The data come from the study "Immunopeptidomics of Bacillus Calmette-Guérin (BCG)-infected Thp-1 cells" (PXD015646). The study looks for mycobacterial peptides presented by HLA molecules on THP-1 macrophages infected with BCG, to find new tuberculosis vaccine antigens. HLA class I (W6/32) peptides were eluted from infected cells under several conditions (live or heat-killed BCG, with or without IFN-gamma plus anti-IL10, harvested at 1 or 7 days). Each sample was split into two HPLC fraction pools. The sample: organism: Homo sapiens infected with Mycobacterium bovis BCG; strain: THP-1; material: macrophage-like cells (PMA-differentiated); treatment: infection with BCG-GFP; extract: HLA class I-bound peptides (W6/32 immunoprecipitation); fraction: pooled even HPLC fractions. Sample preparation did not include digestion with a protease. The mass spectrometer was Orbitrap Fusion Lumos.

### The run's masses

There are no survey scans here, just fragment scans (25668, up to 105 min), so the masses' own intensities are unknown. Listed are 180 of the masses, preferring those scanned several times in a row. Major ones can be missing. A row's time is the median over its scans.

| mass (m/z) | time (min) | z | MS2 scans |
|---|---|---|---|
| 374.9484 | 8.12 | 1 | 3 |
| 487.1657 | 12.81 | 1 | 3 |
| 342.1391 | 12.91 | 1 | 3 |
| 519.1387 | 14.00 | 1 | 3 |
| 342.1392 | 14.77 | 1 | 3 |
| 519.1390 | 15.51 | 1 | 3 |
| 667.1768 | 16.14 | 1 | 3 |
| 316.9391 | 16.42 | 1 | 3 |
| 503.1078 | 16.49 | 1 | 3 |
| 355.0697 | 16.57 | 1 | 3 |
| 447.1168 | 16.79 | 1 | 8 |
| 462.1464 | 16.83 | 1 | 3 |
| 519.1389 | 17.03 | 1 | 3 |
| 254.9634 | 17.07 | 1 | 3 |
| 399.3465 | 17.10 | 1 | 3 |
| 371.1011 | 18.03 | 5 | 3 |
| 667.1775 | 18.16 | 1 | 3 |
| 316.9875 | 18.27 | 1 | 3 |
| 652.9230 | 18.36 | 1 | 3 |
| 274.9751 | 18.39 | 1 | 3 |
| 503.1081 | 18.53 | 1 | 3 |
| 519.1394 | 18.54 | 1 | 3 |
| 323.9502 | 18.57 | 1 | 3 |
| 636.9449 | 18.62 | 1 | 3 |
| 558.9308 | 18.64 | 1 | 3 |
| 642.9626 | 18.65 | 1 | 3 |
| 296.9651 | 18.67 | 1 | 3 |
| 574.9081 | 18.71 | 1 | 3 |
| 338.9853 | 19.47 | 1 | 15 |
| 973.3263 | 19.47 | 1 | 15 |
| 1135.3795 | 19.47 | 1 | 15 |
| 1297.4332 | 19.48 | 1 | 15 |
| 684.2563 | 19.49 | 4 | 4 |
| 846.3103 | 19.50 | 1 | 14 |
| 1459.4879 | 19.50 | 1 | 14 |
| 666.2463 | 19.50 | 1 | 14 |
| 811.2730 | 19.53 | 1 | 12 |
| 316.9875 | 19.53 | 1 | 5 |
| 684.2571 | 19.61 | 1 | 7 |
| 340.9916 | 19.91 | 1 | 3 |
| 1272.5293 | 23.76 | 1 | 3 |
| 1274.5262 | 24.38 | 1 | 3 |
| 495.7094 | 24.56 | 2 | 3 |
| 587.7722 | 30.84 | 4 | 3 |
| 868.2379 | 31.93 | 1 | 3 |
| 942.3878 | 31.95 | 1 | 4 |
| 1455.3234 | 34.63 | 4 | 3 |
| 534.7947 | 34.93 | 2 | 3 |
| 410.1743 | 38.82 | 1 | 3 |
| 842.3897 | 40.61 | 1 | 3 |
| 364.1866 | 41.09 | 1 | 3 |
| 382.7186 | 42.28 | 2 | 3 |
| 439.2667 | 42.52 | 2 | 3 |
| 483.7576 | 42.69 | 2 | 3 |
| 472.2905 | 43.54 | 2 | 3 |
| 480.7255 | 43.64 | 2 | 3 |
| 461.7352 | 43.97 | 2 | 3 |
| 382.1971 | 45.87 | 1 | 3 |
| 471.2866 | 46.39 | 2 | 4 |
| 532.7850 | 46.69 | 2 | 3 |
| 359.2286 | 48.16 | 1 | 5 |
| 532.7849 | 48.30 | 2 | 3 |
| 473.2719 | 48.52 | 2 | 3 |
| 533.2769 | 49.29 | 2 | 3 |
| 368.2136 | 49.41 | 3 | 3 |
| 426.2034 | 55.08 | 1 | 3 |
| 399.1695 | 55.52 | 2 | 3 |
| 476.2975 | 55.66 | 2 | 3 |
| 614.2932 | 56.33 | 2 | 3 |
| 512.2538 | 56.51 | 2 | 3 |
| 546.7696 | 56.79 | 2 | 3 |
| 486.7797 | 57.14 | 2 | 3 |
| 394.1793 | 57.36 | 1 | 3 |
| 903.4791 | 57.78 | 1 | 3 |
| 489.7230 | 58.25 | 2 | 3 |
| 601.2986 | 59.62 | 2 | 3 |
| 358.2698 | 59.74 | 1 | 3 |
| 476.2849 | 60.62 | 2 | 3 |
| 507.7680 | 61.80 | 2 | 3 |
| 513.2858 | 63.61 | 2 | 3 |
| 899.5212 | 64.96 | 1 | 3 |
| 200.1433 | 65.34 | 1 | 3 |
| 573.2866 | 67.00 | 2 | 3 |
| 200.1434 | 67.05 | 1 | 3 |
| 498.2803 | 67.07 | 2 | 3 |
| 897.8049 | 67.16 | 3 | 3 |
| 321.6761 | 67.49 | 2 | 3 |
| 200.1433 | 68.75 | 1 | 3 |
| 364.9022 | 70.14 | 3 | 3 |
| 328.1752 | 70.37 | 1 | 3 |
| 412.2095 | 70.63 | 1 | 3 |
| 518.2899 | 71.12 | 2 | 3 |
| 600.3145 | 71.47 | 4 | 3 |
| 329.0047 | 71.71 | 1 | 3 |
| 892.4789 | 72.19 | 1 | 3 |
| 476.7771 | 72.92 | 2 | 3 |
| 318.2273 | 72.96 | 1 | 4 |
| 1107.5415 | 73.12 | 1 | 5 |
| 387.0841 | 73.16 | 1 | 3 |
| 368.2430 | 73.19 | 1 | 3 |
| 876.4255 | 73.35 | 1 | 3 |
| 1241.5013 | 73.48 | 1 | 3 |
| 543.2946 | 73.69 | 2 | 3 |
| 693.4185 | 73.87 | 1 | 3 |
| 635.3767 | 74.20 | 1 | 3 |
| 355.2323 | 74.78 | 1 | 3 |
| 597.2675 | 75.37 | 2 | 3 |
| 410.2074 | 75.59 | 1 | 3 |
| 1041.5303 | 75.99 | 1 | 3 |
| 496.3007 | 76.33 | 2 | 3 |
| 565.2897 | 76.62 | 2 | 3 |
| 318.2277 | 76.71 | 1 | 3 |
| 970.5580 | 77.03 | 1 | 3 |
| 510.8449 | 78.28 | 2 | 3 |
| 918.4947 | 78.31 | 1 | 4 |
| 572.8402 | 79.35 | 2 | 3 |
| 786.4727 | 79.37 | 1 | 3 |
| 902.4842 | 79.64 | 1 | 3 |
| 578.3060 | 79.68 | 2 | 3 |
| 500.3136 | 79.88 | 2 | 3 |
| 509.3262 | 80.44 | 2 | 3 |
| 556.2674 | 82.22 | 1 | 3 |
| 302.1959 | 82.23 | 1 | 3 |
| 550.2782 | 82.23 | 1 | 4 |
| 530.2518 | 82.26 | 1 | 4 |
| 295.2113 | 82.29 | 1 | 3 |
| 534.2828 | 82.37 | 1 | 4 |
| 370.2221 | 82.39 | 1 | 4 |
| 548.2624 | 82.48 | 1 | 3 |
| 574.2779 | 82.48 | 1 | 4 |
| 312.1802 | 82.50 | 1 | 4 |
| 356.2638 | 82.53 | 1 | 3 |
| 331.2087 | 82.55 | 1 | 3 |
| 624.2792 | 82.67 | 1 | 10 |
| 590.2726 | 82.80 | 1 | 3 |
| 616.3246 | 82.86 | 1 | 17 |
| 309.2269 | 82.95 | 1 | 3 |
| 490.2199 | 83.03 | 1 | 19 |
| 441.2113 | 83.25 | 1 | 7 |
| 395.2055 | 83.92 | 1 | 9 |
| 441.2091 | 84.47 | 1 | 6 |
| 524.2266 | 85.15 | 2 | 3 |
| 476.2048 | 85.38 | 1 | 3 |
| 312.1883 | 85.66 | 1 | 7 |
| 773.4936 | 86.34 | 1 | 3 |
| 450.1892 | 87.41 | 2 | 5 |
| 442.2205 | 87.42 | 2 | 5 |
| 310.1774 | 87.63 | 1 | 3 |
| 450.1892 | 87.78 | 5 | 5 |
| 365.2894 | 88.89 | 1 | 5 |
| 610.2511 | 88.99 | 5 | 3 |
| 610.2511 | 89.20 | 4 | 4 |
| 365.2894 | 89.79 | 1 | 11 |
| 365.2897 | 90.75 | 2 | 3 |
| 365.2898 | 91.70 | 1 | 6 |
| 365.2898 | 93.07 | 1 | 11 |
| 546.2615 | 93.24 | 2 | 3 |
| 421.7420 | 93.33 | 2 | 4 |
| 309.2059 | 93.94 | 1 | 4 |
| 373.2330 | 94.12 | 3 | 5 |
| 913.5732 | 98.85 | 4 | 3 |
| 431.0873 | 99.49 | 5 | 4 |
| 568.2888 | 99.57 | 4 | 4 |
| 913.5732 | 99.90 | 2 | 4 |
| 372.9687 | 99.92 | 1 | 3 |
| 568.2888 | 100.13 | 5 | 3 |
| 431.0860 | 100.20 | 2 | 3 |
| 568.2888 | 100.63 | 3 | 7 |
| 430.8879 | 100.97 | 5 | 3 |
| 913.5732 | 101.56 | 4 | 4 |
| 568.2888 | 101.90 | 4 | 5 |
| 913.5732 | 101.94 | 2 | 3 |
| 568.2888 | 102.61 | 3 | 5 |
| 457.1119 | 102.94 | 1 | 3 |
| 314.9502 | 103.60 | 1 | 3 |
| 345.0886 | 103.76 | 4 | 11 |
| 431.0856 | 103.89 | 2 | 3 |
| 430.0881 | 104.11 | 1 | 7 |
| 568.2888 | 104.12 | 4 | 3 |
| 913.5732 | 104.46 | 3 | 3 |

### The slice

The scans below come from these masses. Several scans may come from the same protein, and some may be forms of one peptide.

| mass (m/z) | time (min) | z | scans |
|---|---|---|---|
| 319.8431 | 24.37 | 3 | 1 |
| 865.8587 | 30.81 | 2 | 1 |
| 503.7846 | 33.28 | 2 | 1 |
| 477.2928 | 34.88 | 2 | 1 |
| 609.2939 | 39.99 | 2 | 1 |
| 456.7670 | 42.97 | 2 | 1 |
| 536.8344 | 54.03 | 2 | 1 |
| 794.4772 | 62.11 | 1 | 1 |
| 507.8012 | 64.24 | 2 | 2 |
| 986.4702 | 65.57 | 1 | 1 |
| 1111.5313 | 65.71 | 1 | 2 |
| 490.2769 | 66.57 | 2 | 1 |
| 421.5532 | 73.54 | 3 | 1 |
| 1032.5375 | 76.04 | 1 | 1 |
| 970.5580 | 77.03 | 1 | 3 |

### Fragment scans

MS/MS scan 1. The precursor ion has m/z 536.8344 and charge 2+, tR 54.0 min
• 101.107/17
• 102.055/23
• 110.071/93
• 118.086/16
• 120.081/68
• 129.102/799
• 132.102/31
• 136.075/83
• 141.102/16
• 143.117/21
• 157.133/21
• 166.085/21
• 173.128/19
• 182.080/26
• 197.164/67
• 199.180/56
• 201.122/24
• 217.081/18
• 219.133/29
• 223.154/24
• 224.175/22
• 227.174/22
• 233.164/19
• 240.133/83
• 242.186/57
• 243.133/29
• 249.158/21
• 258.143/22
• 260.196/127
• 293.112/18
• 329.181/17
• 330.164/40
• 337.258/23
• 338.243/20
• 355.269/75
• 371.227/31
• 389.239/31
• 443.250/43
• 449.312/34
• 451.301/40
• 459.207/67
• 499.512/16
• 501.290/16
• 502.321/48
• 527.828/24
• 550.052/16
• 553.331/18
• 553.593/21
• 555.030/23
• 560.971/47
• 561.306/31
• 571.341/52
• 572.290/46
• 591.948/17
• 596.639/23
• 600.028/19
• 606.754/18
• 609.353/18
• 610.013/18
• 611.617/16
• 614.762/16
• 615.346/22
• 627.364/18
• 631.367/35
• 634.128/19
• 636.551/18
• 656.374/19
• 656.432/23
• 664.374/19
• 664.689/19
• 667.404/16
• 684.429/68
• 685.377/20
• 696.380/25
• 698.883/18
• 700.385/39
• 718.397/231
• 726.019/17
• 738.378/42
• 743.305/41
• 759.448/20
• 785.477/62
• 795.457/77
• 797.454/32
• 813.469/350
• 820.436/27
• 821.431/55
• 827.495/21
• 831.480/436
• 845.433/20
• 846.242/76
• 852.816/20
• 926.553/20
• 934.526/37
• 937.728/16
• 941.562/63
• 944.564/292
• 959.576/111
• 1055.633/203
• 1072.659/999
Candidate: KLVETLEKL
Confidence in the match: high, 99%
Alternatives: nothing close
Source protein: Mitogen-activated protein kinase kinase kinase 5 (MAP3K5, Q99683, Homo sapiens)
Marked peaks: 101.107 a1 | 102.055 imm(E) | 132.102 y1 | 224.175 b2-H2O | 242.186 b2 | 260.196 y2 | 330.164 int(VET) | 371.227 y3-H2O | 389.239 y3 | 443.250 int(LVET) | 502.321 y4 | 527.828 prec-H2O^2 | 553.331 b5-H2O | 571.341 b5 | 656.432 a6 | 667.404 b6-NH3 | 684.429 b6 | 785.477 a7 | 795.457 b7-H2O | 813.469 b7 | 831.480 y7 | 926.553 y8-H2O | 941.562 b8 | 944.564 y8 | 1072.659 prec

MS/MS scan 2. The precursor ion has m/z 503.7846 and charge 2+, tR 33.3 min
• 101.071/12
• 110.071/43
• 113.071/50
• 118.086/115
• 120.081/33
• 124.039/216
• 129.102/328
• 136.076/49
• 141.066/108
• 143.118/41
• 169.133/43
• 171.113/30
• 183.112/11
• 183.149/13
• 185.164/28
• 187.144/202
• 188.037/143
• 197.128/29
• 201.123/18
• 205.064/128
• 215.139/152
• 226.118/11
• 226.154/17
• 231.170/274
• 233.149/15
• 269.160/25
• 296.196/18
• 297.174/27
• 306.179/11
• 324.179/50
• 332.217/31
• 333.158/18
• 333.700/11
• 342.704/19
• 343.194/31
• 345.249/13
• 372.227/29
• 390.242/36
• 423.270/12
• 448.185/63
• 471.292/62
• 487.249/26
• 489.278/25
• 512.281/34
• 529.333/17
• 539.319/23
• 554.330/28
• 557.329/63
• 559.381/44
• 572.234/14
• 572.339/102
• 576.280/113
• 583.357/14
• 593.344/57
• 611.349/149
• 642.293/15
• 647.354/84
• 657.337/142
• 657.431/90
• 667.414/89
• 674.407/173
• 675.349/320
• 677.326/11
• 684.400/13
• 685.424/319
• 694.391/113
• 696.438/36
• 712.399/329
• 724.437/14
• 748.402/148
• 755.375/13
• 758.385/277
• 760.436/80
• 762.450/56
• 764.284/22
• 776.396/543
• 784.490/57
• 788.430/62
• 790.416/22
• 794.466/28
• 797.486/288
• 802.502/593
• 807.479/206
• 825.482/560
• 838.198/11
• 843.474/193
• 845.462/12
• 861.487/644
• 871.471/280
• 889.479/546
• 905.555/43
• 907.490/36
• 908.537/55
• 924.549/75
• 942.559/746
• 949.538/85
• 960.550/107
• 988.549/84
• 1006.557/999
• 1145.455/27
Candidate: KM[Oxidation]GDLKSLV
Confidence in the match: low, 55%
Alternatives: GM[Oxidation]KTLTQLV (very low, 15%)
Source protein: Intraflagellar transport protein 122 homolog (IFT122, Q9HBG6, Homo sapiens), if the peptide is right
Marked peaks under the best match: 118.086 y1 | 215.139 y4-NH3^2 | 231.170 y2 | 269.160 b3-CH4SO | 333.158 b3 | 448.185 b4 | 559.381 y5 | 674.407 y6 | 712.399 b7-CH4SO | 748.402 a7 | 758.385 b7-H2O | 776.396 b7 | 825.482 b8-CH4SO | 861.487 a8 | 871.471 b8-H2O | 889.479 b8 | 1006.557 prec

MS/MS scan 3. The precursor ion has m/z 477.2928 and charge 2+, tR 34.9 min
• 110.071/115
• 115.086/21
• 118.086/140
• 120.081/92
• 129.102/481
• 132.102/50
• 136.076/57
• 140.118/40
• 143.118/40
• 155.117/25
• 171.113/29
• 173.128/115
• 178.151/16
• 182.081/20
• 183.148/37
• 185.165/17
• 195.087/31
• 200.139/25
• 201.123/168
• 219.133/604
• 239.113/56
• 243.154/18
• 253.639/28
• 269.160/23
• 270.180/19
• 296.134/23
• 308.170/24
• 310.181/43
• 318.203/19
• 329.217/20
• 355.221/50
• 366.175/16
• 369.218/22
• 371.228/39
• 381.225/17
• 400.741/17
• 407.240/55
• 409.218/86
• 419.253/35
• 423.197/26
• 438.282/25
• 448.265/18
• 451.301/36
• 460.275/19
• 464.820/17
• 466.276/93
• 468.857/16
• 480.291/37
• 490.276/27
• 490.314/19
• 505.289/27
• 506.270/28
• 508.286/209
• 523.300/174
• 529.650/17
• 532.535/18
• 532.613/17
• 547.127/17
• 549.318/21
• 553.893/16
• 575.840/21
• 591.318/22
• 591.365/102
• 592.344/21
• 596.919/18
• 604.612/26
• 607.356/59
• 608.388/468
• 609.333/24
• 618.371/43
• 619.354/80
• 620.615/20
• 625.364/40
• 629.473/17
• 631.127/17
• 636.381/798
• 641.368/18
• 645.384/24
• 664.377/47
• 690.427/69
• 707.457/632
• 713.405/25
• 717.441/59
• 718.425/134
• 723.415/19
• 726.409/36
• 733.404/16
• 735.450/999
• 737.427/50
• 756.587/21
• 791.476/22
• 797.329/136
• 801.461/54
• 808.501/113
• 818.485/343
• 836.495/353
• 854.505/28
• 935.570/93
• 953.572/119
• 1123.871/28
Candidate: KVTHGLVTV
Confidence in the match: medium, 75%
Alternatives: KVTHAVVTV (very low, 20%)
Source protein: Centriolar coiled-coil protein of 110 kDa (CCP110, O43303, Homo sapiens), if the peptide is right
Marked peaks under the best match: 110.071 imm(H) | 118.086 y1 | 143.118 int(GL-CO) | 171.113 int(GL) | 195.087 int(HG) | 201.123 y2-H2O | 219.133 y2 | 239.113 int(TH) | 253.639 b5-NH3^2 | 270.180 int(GLV) | 296.134 int(THG) | 308.170 int(HGL) | 310.181 b6-NH3^2 | 318.203 y3 | 329.217 b3 | 371.228 int(GLVT) | 407.240 int(HGLV) | 409.218 int(THGL) | 438.282 a4 | 448.265 b4-H2O | 466.276 b4 | 505.289 b5-H2O | 506.270 b5-NH3 | 523.300 b5 | 607.356 y6-H2O | 608.388 a6 | 618.371 b6-H2O | 619.354 b6-NH3 | 625.364 y6 | 636.381 b6 | 707.457 a7 | 717.441 b7-H2O | 718.425 b7-NH3 | 726.409 y7 | 735.450 b7 | 808.501 a8 | 818.485 b8-H2O | 836.495 b8 | 953.572 prec

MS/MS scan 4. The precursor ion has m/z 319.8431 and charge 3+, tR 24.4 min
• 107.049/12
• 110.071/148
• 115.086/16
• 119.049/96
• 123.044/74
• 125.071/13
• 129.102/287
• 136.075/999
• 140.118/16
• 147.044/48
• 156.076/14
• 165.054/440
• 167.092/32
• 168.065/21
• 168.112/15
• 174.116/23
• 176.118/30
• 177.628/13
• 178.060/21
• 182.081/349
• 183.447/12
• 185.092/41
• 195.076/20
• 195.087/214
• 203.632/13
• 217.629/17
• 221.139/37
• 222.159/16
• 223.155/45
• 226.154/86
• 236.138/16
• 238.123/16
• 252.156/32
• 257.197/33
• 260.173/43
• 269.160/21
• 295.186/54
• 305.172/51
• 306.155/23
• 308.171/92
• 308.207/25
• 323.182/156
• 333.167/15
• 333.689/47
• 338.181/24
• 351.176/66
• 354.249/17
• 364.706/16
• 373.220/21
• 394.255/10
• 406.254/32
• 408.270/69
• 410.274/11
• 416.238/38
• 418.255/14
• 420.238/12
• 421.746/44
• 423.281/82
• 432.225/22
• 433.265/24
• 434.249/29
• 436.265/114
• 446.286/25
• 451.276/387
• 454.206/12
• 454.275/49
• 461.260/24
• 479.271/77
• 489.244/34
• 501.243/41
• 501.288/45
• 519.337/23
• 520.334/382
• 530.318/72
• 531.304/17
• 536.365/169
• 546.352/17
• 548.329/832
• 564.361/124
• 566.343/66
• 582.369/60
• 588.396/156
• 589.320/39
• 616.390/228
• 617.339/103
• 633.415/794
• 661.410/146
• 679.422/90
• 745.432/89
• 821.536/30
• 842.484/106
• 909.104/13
Candidate: DPKKGHIY
Confidence in the match: high, 99%
Alternatives: nothing close
Source protein: Complement C1q subcomponent subunit A (C1QA, P02745, Homo sapiens)
Marked peaks: 110.071 imm(H) | 136.075 imm(Y) | 182.081 y1 | 185.092 a2 | 195.076 b2-H2O | 308.171 int(GHI) | 323.182 int(KGH) | 354.249 int(PKK) | 364.706 y6-NH3^2 | 373.220 y6^2 | 421.746 y7^2 | 432.225 y3 | 436.265 int(KGHI) | 451.276 int(KKGH) | 489.244 y4 | 548.329 int(PKKGH) | 617.339 y5 | 661.410 int(PKKGHI) | 745.432 y6 | 842.484 y7

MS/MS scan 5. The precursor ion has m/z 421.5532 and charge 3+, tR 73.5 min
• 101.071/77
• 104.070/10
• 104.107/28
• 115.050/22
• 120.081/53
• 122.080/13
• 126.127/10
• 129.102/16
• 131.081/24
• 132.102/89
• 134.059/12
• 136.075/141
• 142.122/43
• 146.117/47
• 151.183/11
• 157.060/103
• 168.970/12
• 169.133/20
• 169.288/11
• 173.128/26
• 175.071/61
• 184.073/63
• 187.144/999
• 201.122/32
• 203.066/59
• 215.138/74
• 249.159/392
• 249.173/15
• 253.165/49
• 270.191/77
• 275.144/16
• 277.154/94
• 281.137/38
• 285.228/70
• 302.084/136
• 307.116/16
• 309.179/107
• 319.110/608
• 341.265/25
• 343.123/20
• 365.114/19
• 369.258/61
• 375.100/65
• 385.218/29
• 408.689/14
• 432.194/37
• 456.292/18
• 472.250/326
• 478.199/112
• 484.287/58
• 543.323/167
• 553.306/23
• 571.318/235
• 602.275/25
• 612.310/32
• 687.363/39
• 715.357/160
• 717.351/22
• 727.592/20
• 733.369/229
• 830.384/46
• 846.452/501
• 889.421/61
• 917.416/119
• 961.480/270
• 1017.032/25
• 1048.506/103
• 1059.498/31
Candidate: no confident match

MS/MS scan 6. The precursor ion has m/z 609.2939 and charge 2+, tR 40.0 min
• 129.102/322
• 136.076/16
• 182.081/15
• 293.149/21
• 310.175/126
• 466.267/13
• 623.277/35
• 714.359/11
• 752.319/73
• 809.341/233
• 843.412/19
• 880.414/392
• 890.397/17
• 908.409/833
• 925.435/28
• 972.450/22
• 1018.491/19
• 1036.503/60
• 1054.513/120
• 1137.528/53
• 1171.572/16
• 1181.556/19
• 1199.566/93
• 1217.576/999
Candidate: [Gln->pyro-Glu]-QPREEEGVKY
Confidence in the match: high, 99%
Alternatives: nothing close
Source protein: DEP domain-containing mTOR-interacting protein (DEPTOR, Q8TB45, Homo sapiens)
Marked peaks: 136.076 imm(Y) | 182.081 y1 | 293.149 y2-NH3 | 310.175 y2 | 466.267 y4 | 623.277 b5 | 752.319 b6 | 809.341 b7 | 880.414 a8 | 890.397 b8-H2O | 908.409 b8 | 1018.491 b9-H2O | 1036.503 b9 | 1217.576 prec

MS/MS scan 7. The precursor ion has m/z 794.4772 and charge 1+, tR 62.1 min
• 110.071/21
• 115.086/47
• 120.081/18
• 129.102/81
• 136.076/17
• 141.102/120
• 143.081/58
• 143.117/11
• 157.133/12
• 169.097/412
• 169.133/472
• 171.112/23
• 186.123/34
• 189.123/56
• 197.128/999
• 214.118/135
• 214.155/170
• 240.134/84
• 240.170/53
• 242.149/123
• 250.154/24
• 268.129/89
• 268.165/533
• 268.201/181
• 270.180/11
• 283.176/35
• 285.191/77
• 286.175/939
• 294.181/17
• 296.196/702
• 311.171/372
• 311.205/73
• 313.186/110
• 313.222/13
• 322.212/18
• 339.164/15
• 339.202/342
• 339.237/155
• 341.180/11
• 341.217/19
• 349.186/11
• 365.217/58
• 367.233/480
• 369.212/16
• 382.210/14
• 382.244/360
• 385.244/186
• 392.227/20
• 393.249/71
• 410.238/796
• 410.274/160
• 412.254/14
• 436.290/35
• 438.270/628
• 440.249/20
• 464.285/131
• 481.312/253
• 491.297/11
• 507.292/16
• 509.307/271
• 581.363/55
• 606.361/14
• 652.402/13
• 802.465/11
Candidate: AAAPVVPAV
Confidence in the match: high, 99%
Alternatives: nothing close
Source protein: Poly [ADP-ribose] polymerase tankyrase-1 (TNKS, O95271, Homo sapiens)
Marked peaks: 115.086 a2 | 143.081 b2 | 171.112 y2-H2O | 186.123 a3 | 189.123 y2 | 214.118 b3 | 240.134 int(AAP) | 268.165 y3-H2O | 283.176 a4 | 286.175 y3 | 296.196 int(PVV) | 311.171 b4 | 339.202 int(AAPV) | 367.233 y4-H2O | 382.244 a5 | 385.244 y4 | 392.227 b5-H2O | 393.249 int(PVVP) | 410.238 b5 | 464.285 int(PVVPA) | 481.312 a6 | 491.297 b6-H2O | 509.307 b6 | 581.363 y6 | 606.361 b7 | 652.402 y7

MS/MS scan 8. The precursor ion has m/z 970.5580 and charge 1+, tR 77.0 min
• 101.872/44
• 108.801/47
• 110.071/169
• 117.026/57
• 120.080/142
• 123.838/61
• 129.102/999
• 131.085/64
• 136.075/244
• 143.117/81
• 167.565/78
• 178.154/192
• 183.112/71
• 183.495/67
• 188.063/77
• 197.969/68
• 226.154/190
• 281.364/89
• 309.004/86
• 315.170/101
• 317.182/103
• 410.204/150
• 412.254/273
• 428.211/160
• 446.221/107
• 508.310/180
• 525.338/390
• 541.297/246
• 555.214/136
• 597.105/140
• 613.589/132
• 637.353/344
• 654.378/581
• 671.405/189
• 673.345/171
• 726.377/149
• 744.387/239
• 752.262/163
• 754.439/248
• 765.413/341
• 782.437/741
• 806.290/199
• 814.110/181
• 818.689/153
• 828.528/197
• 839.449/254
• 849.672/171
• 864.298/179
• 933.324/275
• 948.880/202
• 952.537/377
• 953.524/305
Candidate: ILANLEQGL
Confidence in the match: high, 99%
Alternatives: nothing close
Source protein: Trafficking protein particle complex subunit 12 (TRAPPC12, Q8WVT3, Homo sapiens)
Marked peaks: 317.182 y3 | 412.254 b4 | 428.211 y4-H2O | 446.221 y4 | 508.310 b5-NH3 | 525.338 b5 | 541.297 y5-H2O | 637.353 b6-NH3 | 654.378 b6 | 673.345 y6 | 726.377 y7-H2O | 744.387 y7 | 754.439 a7 | 765.413 b7-NH3 | 782.437 b7 | 839.449 b8 | 952.537 prec-H2O | 953.524 prec-NH3

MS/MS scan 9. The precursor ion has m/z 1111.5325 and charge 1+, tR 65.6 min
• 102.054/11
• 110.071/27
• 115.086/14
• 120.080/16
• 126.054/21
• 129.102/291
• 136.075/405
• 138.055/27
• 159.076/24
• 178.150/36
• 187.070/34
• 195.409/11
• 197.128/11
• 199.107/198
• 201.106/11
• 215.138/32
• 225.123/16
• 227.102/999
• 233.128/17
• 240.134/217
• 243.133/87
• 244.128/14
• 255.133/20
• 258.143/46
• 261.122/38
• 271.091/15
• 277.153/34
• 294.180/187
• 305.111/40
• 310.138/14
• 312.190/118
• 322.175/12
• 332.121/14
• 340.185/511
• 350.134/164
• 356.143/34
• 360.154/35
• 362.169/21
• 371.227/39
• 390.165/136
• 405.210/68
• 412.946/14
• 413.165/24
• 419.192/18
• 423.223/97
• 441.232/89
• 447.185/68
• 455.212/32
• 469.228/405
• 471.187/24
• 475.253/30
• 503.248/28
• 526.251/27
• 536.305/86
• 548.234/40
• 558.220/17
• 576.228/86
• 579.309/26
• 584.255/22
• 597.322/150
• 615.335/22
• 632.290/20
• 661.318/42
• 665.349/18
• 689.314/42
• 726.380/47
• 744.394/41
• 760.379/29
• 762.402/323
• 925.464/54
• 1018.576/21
Candidate: DAYPEIEKF
Confidence in the match: high, 99%
Alternatives: nothing close
Source protein: Securin (PTTG1, O95997, Homo sapiens) (or a close relative)
Marked peaks: 102.054 imm(E) | 120.080 imm(F) | 136.075 imm(Y) | 159.076 a2 | 187.070 b2 | 294.180 y2 | 322.175 int(PEI-H2O) | 340.185 int(PEI) | 350.134 b3 | 371.227 int(IEK) | 390.165 int(YPE) | 405.210 y3-H2O | 419.192 a4 | 423.223 y3 | 447.185 b4 | 469.228 int(PEIE) | 503.248 int(YPEI) | 536.305 y4 | 548.234 a5 | 558.220 b5-H2O | 576.228 b5 | 597.322 int(PEIEK) | 661.318 a6 | 665.349 y5 | 689.314 b6 | 744.394 y6-H2O | 762.402 y6 | 925.464 y7

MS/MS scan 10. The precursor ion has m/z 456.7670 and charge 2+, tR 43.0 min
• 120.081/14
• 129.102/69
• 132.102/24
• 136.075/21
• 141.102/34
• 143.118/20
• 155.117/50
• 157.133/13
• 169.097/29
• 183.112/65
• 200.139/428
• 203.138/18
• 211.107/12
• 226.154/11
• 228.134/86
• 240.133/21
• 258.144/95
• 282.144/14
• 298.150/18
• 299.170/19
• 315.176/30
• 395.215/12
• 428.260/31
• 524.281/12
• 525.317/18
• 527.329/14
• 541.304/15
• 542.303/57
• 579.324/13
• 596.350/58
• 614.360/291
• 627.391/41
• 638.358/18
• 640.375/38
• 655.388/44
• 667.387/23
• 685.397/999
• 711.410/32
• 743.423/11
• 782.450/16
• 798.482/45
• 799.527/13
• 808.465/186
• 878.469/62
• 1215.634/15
Candidate: NLASRIPAA
Confidence in the match: high, 99%
Alternatives: nothing close
Source protein: Serine/arginine repetitive matrix protein 2 (SRRM2, Q9UQ35, Homo sapiens)
Marked peaks: 141.102 int(PA-CO) | 169.097 int(PA) | 200.139 a2 | 211.107 b2-NH3 | 228.134 b2 | 240.133 y3-H2O | 258.144 y3 | 282.144 b3-NH3 | 299.170 b3 | 315.176 int(ASR) | 428.260 int(LASR) | 527.329 y5 | 542.303 b5 | 596.350 y6-H2O | 614.360 y6 | 627.391 a6 | 638.358 b6-NH3 | 655.388 b6 | 667.387 y7-H2O | 685.397 y7 | 798.482 y8

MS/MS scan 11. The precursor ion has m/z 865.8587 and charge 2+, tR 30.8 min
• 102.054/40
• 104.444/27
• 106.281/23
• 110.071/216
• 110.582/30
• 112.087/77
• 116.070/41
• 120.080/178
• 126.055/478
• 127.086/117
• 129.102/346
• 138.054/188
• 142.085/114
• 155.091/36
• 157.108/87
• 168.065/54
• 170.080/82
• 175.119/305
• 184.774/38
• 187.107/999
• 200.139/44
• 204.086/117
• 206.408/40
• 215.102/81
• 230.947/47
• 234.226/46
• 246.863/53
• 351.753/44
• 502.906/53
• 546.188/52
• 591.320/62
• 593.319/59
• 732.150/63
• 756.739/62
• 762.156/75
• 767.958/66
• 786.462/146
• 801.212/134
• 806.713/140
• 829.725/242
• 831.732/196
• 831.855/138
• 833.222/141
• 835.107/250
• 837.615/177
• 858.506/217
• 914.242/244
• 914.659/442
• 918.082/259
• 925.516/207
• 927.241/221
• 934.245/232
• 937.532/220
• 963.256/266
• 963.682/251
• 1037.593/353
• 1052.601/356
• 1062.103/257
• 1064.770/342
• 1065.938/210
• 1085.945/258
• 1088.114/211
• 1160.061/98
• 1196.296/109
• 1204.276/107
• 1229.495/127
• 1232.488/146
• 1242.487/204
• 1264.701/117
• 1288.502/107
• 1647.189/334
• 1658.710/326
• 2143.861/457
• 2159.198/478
Candidate: no reliable match

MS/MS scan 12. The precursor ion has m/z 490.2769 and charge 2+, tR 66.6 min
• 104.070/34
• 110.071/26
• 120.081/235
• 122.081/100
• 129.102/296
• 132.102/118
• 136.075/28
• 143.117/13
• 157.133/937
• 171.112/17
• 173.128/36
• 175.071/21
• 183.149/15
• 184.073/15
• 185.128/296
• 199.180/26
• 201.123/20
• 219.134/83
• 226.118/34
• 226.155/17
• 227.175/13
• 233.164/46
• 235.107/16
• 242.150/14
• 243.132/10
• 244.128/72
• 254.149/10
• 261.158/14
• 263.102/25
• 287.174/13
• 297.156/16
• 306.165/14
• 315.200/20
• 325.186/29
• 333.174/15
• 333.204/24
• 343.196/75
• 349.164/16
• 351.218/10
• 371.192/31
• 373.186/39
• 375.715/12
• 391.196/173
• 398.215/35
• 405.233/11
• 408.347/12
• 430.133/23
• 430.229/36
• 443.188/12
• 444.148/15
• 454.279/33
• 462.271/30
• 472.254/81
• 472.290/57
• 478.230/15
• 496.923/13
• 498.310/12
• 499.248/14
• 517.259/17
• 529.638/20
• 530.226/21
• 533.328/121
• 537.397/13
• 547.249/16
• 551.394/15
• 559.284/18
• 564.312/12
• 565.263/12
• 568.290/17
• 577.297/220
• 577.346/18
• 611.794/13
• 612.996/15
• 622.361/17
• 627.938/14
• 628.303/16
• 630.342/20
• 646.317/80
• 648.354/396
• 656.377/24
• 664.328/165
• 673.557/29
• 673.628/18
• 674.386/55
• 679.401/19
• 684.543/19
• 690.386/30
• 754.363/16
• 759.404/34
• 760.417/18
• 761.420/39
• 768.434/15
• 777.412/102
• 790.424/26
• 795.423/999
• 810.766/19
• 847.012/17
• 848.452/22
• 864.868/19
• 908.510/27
Candidate: ALFDKVSSL
Confidence in the match: high, 99%
Alternatives: nothing close
Source protein: Unconventional myosin-VIIa (MYO7A, Q13402, Homo sapiens)
Marked peaks: 120.081 imm(F) | 132.102 y1 | 157.133 a2 | 175.071 int(SS) | 185.128 b2 | 201.123 y2-H2O | 219.134 y2 | 233.164 int(LF-CO) | 235.107 int(FD-CO) | 244.128 int(DK) | 261.158 int(LF) | 263.102 int(FD) | 306.165 y3 | 315.200 int(KVS) | 343.196 int(DKV) | 391.196 int(FDK) | 398.215 y7^2 | 405.233 y4 | 430.229 int(DKVS) | 533.328 y5 | 630.342 y6-H2O | 648.354 y6 | 656.377 b6-H2O | 674.386 b6 | 761.420 b7 | 777.412 y7-H2O | 795.423 y7 | 848.452 b8 | 908.510 y8

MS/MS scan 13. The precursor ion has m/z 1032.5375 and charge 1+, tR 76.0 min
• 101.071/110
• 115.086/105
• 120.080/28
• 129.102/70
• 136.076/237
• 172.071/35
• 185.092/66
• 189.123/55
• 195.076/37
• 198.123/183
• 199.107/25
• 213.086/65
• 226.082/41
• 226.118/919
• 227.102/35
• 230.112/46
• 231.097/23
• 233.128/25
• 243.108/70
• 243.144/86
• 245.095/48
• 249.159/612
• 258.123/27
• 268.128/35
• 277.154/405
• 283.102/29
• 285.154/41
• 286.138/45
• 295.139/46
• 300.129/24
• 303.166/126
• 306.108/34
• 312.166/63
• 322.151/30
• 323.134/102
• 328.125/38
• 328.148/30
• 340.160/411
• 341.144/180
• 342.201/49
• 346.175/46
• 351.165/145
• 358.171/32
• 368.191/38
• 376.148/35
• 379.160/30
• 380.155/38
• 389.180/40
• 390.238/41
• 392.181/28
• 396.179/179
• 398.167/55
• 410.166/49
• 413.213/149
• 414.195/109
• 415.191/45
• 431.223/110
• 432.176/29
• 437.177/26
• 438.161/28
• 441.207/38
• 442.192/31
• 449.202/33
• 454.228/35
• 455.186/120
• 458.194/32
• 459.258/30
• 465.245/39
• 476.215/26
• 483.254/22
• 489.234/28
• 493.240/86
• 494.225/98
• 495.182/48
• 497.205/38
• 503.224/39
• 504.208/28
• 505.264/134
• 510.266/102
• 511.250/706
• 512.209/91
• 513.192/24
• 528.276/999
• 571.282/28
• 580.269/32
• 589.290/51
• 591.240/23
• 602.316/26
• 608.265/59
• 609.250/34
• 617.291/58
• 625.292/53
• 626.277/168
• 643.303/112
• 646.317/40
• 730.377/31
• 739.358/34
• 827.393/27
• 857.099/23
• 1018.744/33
Candidate: YIIDPQNGL
Confidence in the match: high, 99%
Alternatives: nothing close
Source protein: SNF-related serine/threonine-protein kinase (SNRK, Q9NRH2, Homo sapiens)
Marked peaks: 101.071 imm(Q) | 136.076 imm(Y) | 172.071 int(NG) | 185.092 int(DP-CO) | 189.123 y2 | 198.123 int(PQ-CO) | 213.086 int(DP) | 226.118 int(PQ) | 243.108 int(QN) | 249.159 a2 | 277.154 b2 | 285.154 y3-H2O | 300.129 int(QNG) | 303.166 y3 | 340.160 int(PQN) | 341.144 int(DPQ) | 342.201 int(IID) | 390.238 b3 | 413.213 y4-H2O | 414.195 y4-NH3 | 431.223 y4 | 454.228 int(IDPQ) | 455.186 int(DPQN) | 505.264 b4 | 511.250 y5-NH3 | 528.276 y5 | 602.316 b5 | 625.292 y6-H2O | 626.277 y6-NH3 | 643.303 y6 | 730.377 b6 | 739.358 y7-NH3 | 827.393 b7-NH3

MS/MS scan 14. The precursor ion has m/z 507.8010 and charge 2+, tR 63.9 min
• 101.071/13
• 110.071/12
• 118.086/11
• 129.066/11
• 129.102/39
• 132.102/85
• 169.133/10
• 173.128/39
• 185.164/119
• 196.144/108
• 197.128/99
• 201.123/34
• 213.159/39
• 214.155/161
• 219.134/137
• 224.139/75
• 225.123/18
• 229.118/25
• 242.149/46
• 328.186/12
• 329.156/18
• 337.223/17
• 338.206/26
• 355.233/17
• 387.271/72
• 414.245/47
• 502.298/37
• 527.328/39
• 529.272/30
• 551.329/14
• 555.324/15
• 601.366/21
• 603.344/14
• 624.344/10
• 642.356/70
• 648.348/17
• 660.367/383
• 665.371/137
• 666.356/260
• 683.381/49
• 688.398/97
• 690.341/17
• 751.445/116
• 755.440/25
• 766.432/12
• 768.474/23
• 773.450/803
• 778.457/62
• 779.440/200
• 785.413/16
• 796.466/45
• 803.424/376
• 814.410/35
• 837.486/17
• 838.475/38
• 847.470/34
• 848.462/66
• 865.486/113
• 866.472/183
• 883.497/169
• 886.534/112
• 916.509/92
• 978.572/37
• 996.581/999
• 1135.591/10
Candidate: QLLGRSIDL
Confidence in the match: high, 99%
Alternatives: nothing close
Source protein: Cytoplasmic FMR1-interacting protein 1 (CYFIP1, Q7L576, Homo sapiens) (or a close relative)
Marked peaks: 101.071 a1 | 132.102 y1 | 173.128 int(SI-CO) | 201.123 int(SI) | 214.155 a2 | 224.139 b2-H2O | 225.123 b2-NH3 | 229.118 y2-H2O | 242.149 b2 | 337.223 b3-H2O | 338.206 b3-NH3 | 355.233 b3 | 414.245 int(LGRS) | 551.329 b5-NH3 | 603.344 y5 | 642.356 y6-H2O | 660.367 y6 | 751.445 b7-NH3 | 755.440 y7-H2O | 768.474 b7 | 773.450 y7 | 865.486 b8-H2O | 866.472 b8-NH3 | 883.497 b8 | 886.534 y8

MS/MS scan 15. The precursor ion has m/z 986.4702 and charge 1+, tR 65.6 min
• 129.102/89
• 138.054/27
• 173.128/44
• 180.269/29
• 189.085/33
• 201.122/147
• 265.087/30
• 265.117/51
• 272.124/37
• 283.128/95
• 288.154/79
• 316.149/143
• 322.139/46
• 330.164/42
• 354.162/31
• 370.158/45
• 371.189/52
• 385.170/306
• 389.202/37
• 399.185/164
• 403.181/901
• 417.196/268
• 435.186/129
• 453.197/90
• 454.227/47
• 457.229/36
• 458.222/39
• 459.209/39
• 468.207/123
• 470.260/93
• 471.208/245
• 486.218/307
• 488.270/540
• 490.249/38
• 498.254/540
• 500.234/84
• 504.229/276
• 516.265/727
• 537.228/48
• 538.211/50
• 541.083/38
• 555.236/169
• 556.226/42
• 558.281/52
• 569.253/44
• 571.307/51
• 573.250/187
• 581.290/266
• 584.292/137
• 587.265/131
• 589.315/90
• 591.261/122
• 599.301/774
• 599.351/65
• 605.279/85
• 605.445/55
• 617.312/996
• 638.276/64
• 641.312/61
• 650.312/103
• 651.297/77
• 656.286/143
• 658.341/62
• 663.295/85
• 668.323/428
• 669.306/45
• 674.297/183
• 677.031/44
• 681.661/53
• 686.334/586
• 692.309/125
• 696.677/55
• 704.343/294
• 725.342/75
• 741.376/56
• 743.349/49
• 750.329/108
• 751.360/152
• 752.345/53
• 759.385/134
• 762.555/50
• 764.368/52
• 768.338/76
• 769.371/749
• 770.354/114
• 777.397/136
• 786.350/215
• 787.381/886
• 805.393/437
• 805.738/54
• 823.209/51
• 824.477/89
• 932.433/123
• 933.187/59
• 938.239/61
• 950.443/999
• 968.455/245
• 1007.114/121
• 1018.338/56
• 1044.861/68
Candidate: SISDITSTY
Confidence in the match: high, 99%
Alternatives: nothing close
Source protein: NLR family CARD domain-containing protein 4 (NLRC4, Q9NPP4, Homo sapiens)
Marked peaks: 173.128 a2 | 189.085 int(TS) | 201.122 b2 | 265.117 y2-H2O | 283.128 y2 | 288.154 b3 | 316.149 int(ISD) | 330.164 int(DIT) | 370.158 y3 | 385.170 b4-H2O | 403.181 b4 | 417.196 int(SDIT) | 453.197 y4-H2O | 471.208 y4 | 488.270 a5 | 498.254 b5-H2O | 516.265 b5 | 584.292 y5 | 589.315 a6 | 599.301 b6-H2O | 617.312 b6 | 686.334 b7-H2O | 704.343 b7 | 768.338 y7-H2O | 777.397 a8 | 786.350 y7 | 787.381 b8-H2O | 805.393 b8 | 968.455 prec-H2O

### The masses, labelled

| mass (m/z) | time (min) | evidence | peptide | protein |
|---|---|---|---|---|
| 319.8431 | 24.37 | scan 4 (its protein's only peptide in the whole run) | DPKKGHIY | C1QA (rests on one peptide) |
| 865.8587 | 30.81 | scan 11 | unknown | - |
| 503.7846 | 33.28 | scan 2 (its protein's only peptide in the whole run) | KM[Oxidation]GDLKSLV (uncertain) | IFT122, if the peptide is right (rests on one peptide) |
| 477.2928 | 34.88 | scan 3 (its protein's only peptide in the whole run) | KVTHGLVTV (uncertain) | CCP110, if the peptide is right (rests on one peptide) |
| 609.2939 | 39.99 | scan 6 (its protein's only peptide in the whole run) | [Gln->pyro-Glu]-QPREEEGVKY | DEPTOR (rests on one peptide) |
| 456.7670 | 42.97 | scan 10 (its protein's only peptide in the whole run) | NLASRIPAA | SRRM2 (rests on one peptide) |
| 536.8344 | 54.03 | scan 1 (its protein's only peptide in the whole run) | KLVETLEKL | MAP3K5 (rests on one peptide) |
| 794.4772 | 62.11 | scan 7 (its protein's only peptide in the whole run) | AAAPVVPAV | TNKS (rests on one peptide) |
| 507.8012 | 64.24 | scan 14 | QLLGRSIDL | CYFIP1 (or a close relative) |
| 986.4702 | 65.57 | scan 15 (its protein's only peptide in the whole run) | SISDITSTY | NLRC4 (rests on one peptide) |
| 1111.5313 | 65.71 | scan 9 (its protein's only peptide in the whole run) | DAYPEIEKF | PTTG1 (or a close relative) (rests on one peptide) |
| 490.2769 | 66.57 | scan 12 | ALFDKVSSL | MYO7A |
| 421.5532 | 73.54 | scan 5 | unknown | - |
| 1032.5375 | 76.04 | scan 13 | YIIDPQNGL | SNRK |
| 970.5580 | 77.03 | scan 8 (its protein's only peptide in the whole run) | ILANLEQGL | TRAPPC12 (rests on one peptide) |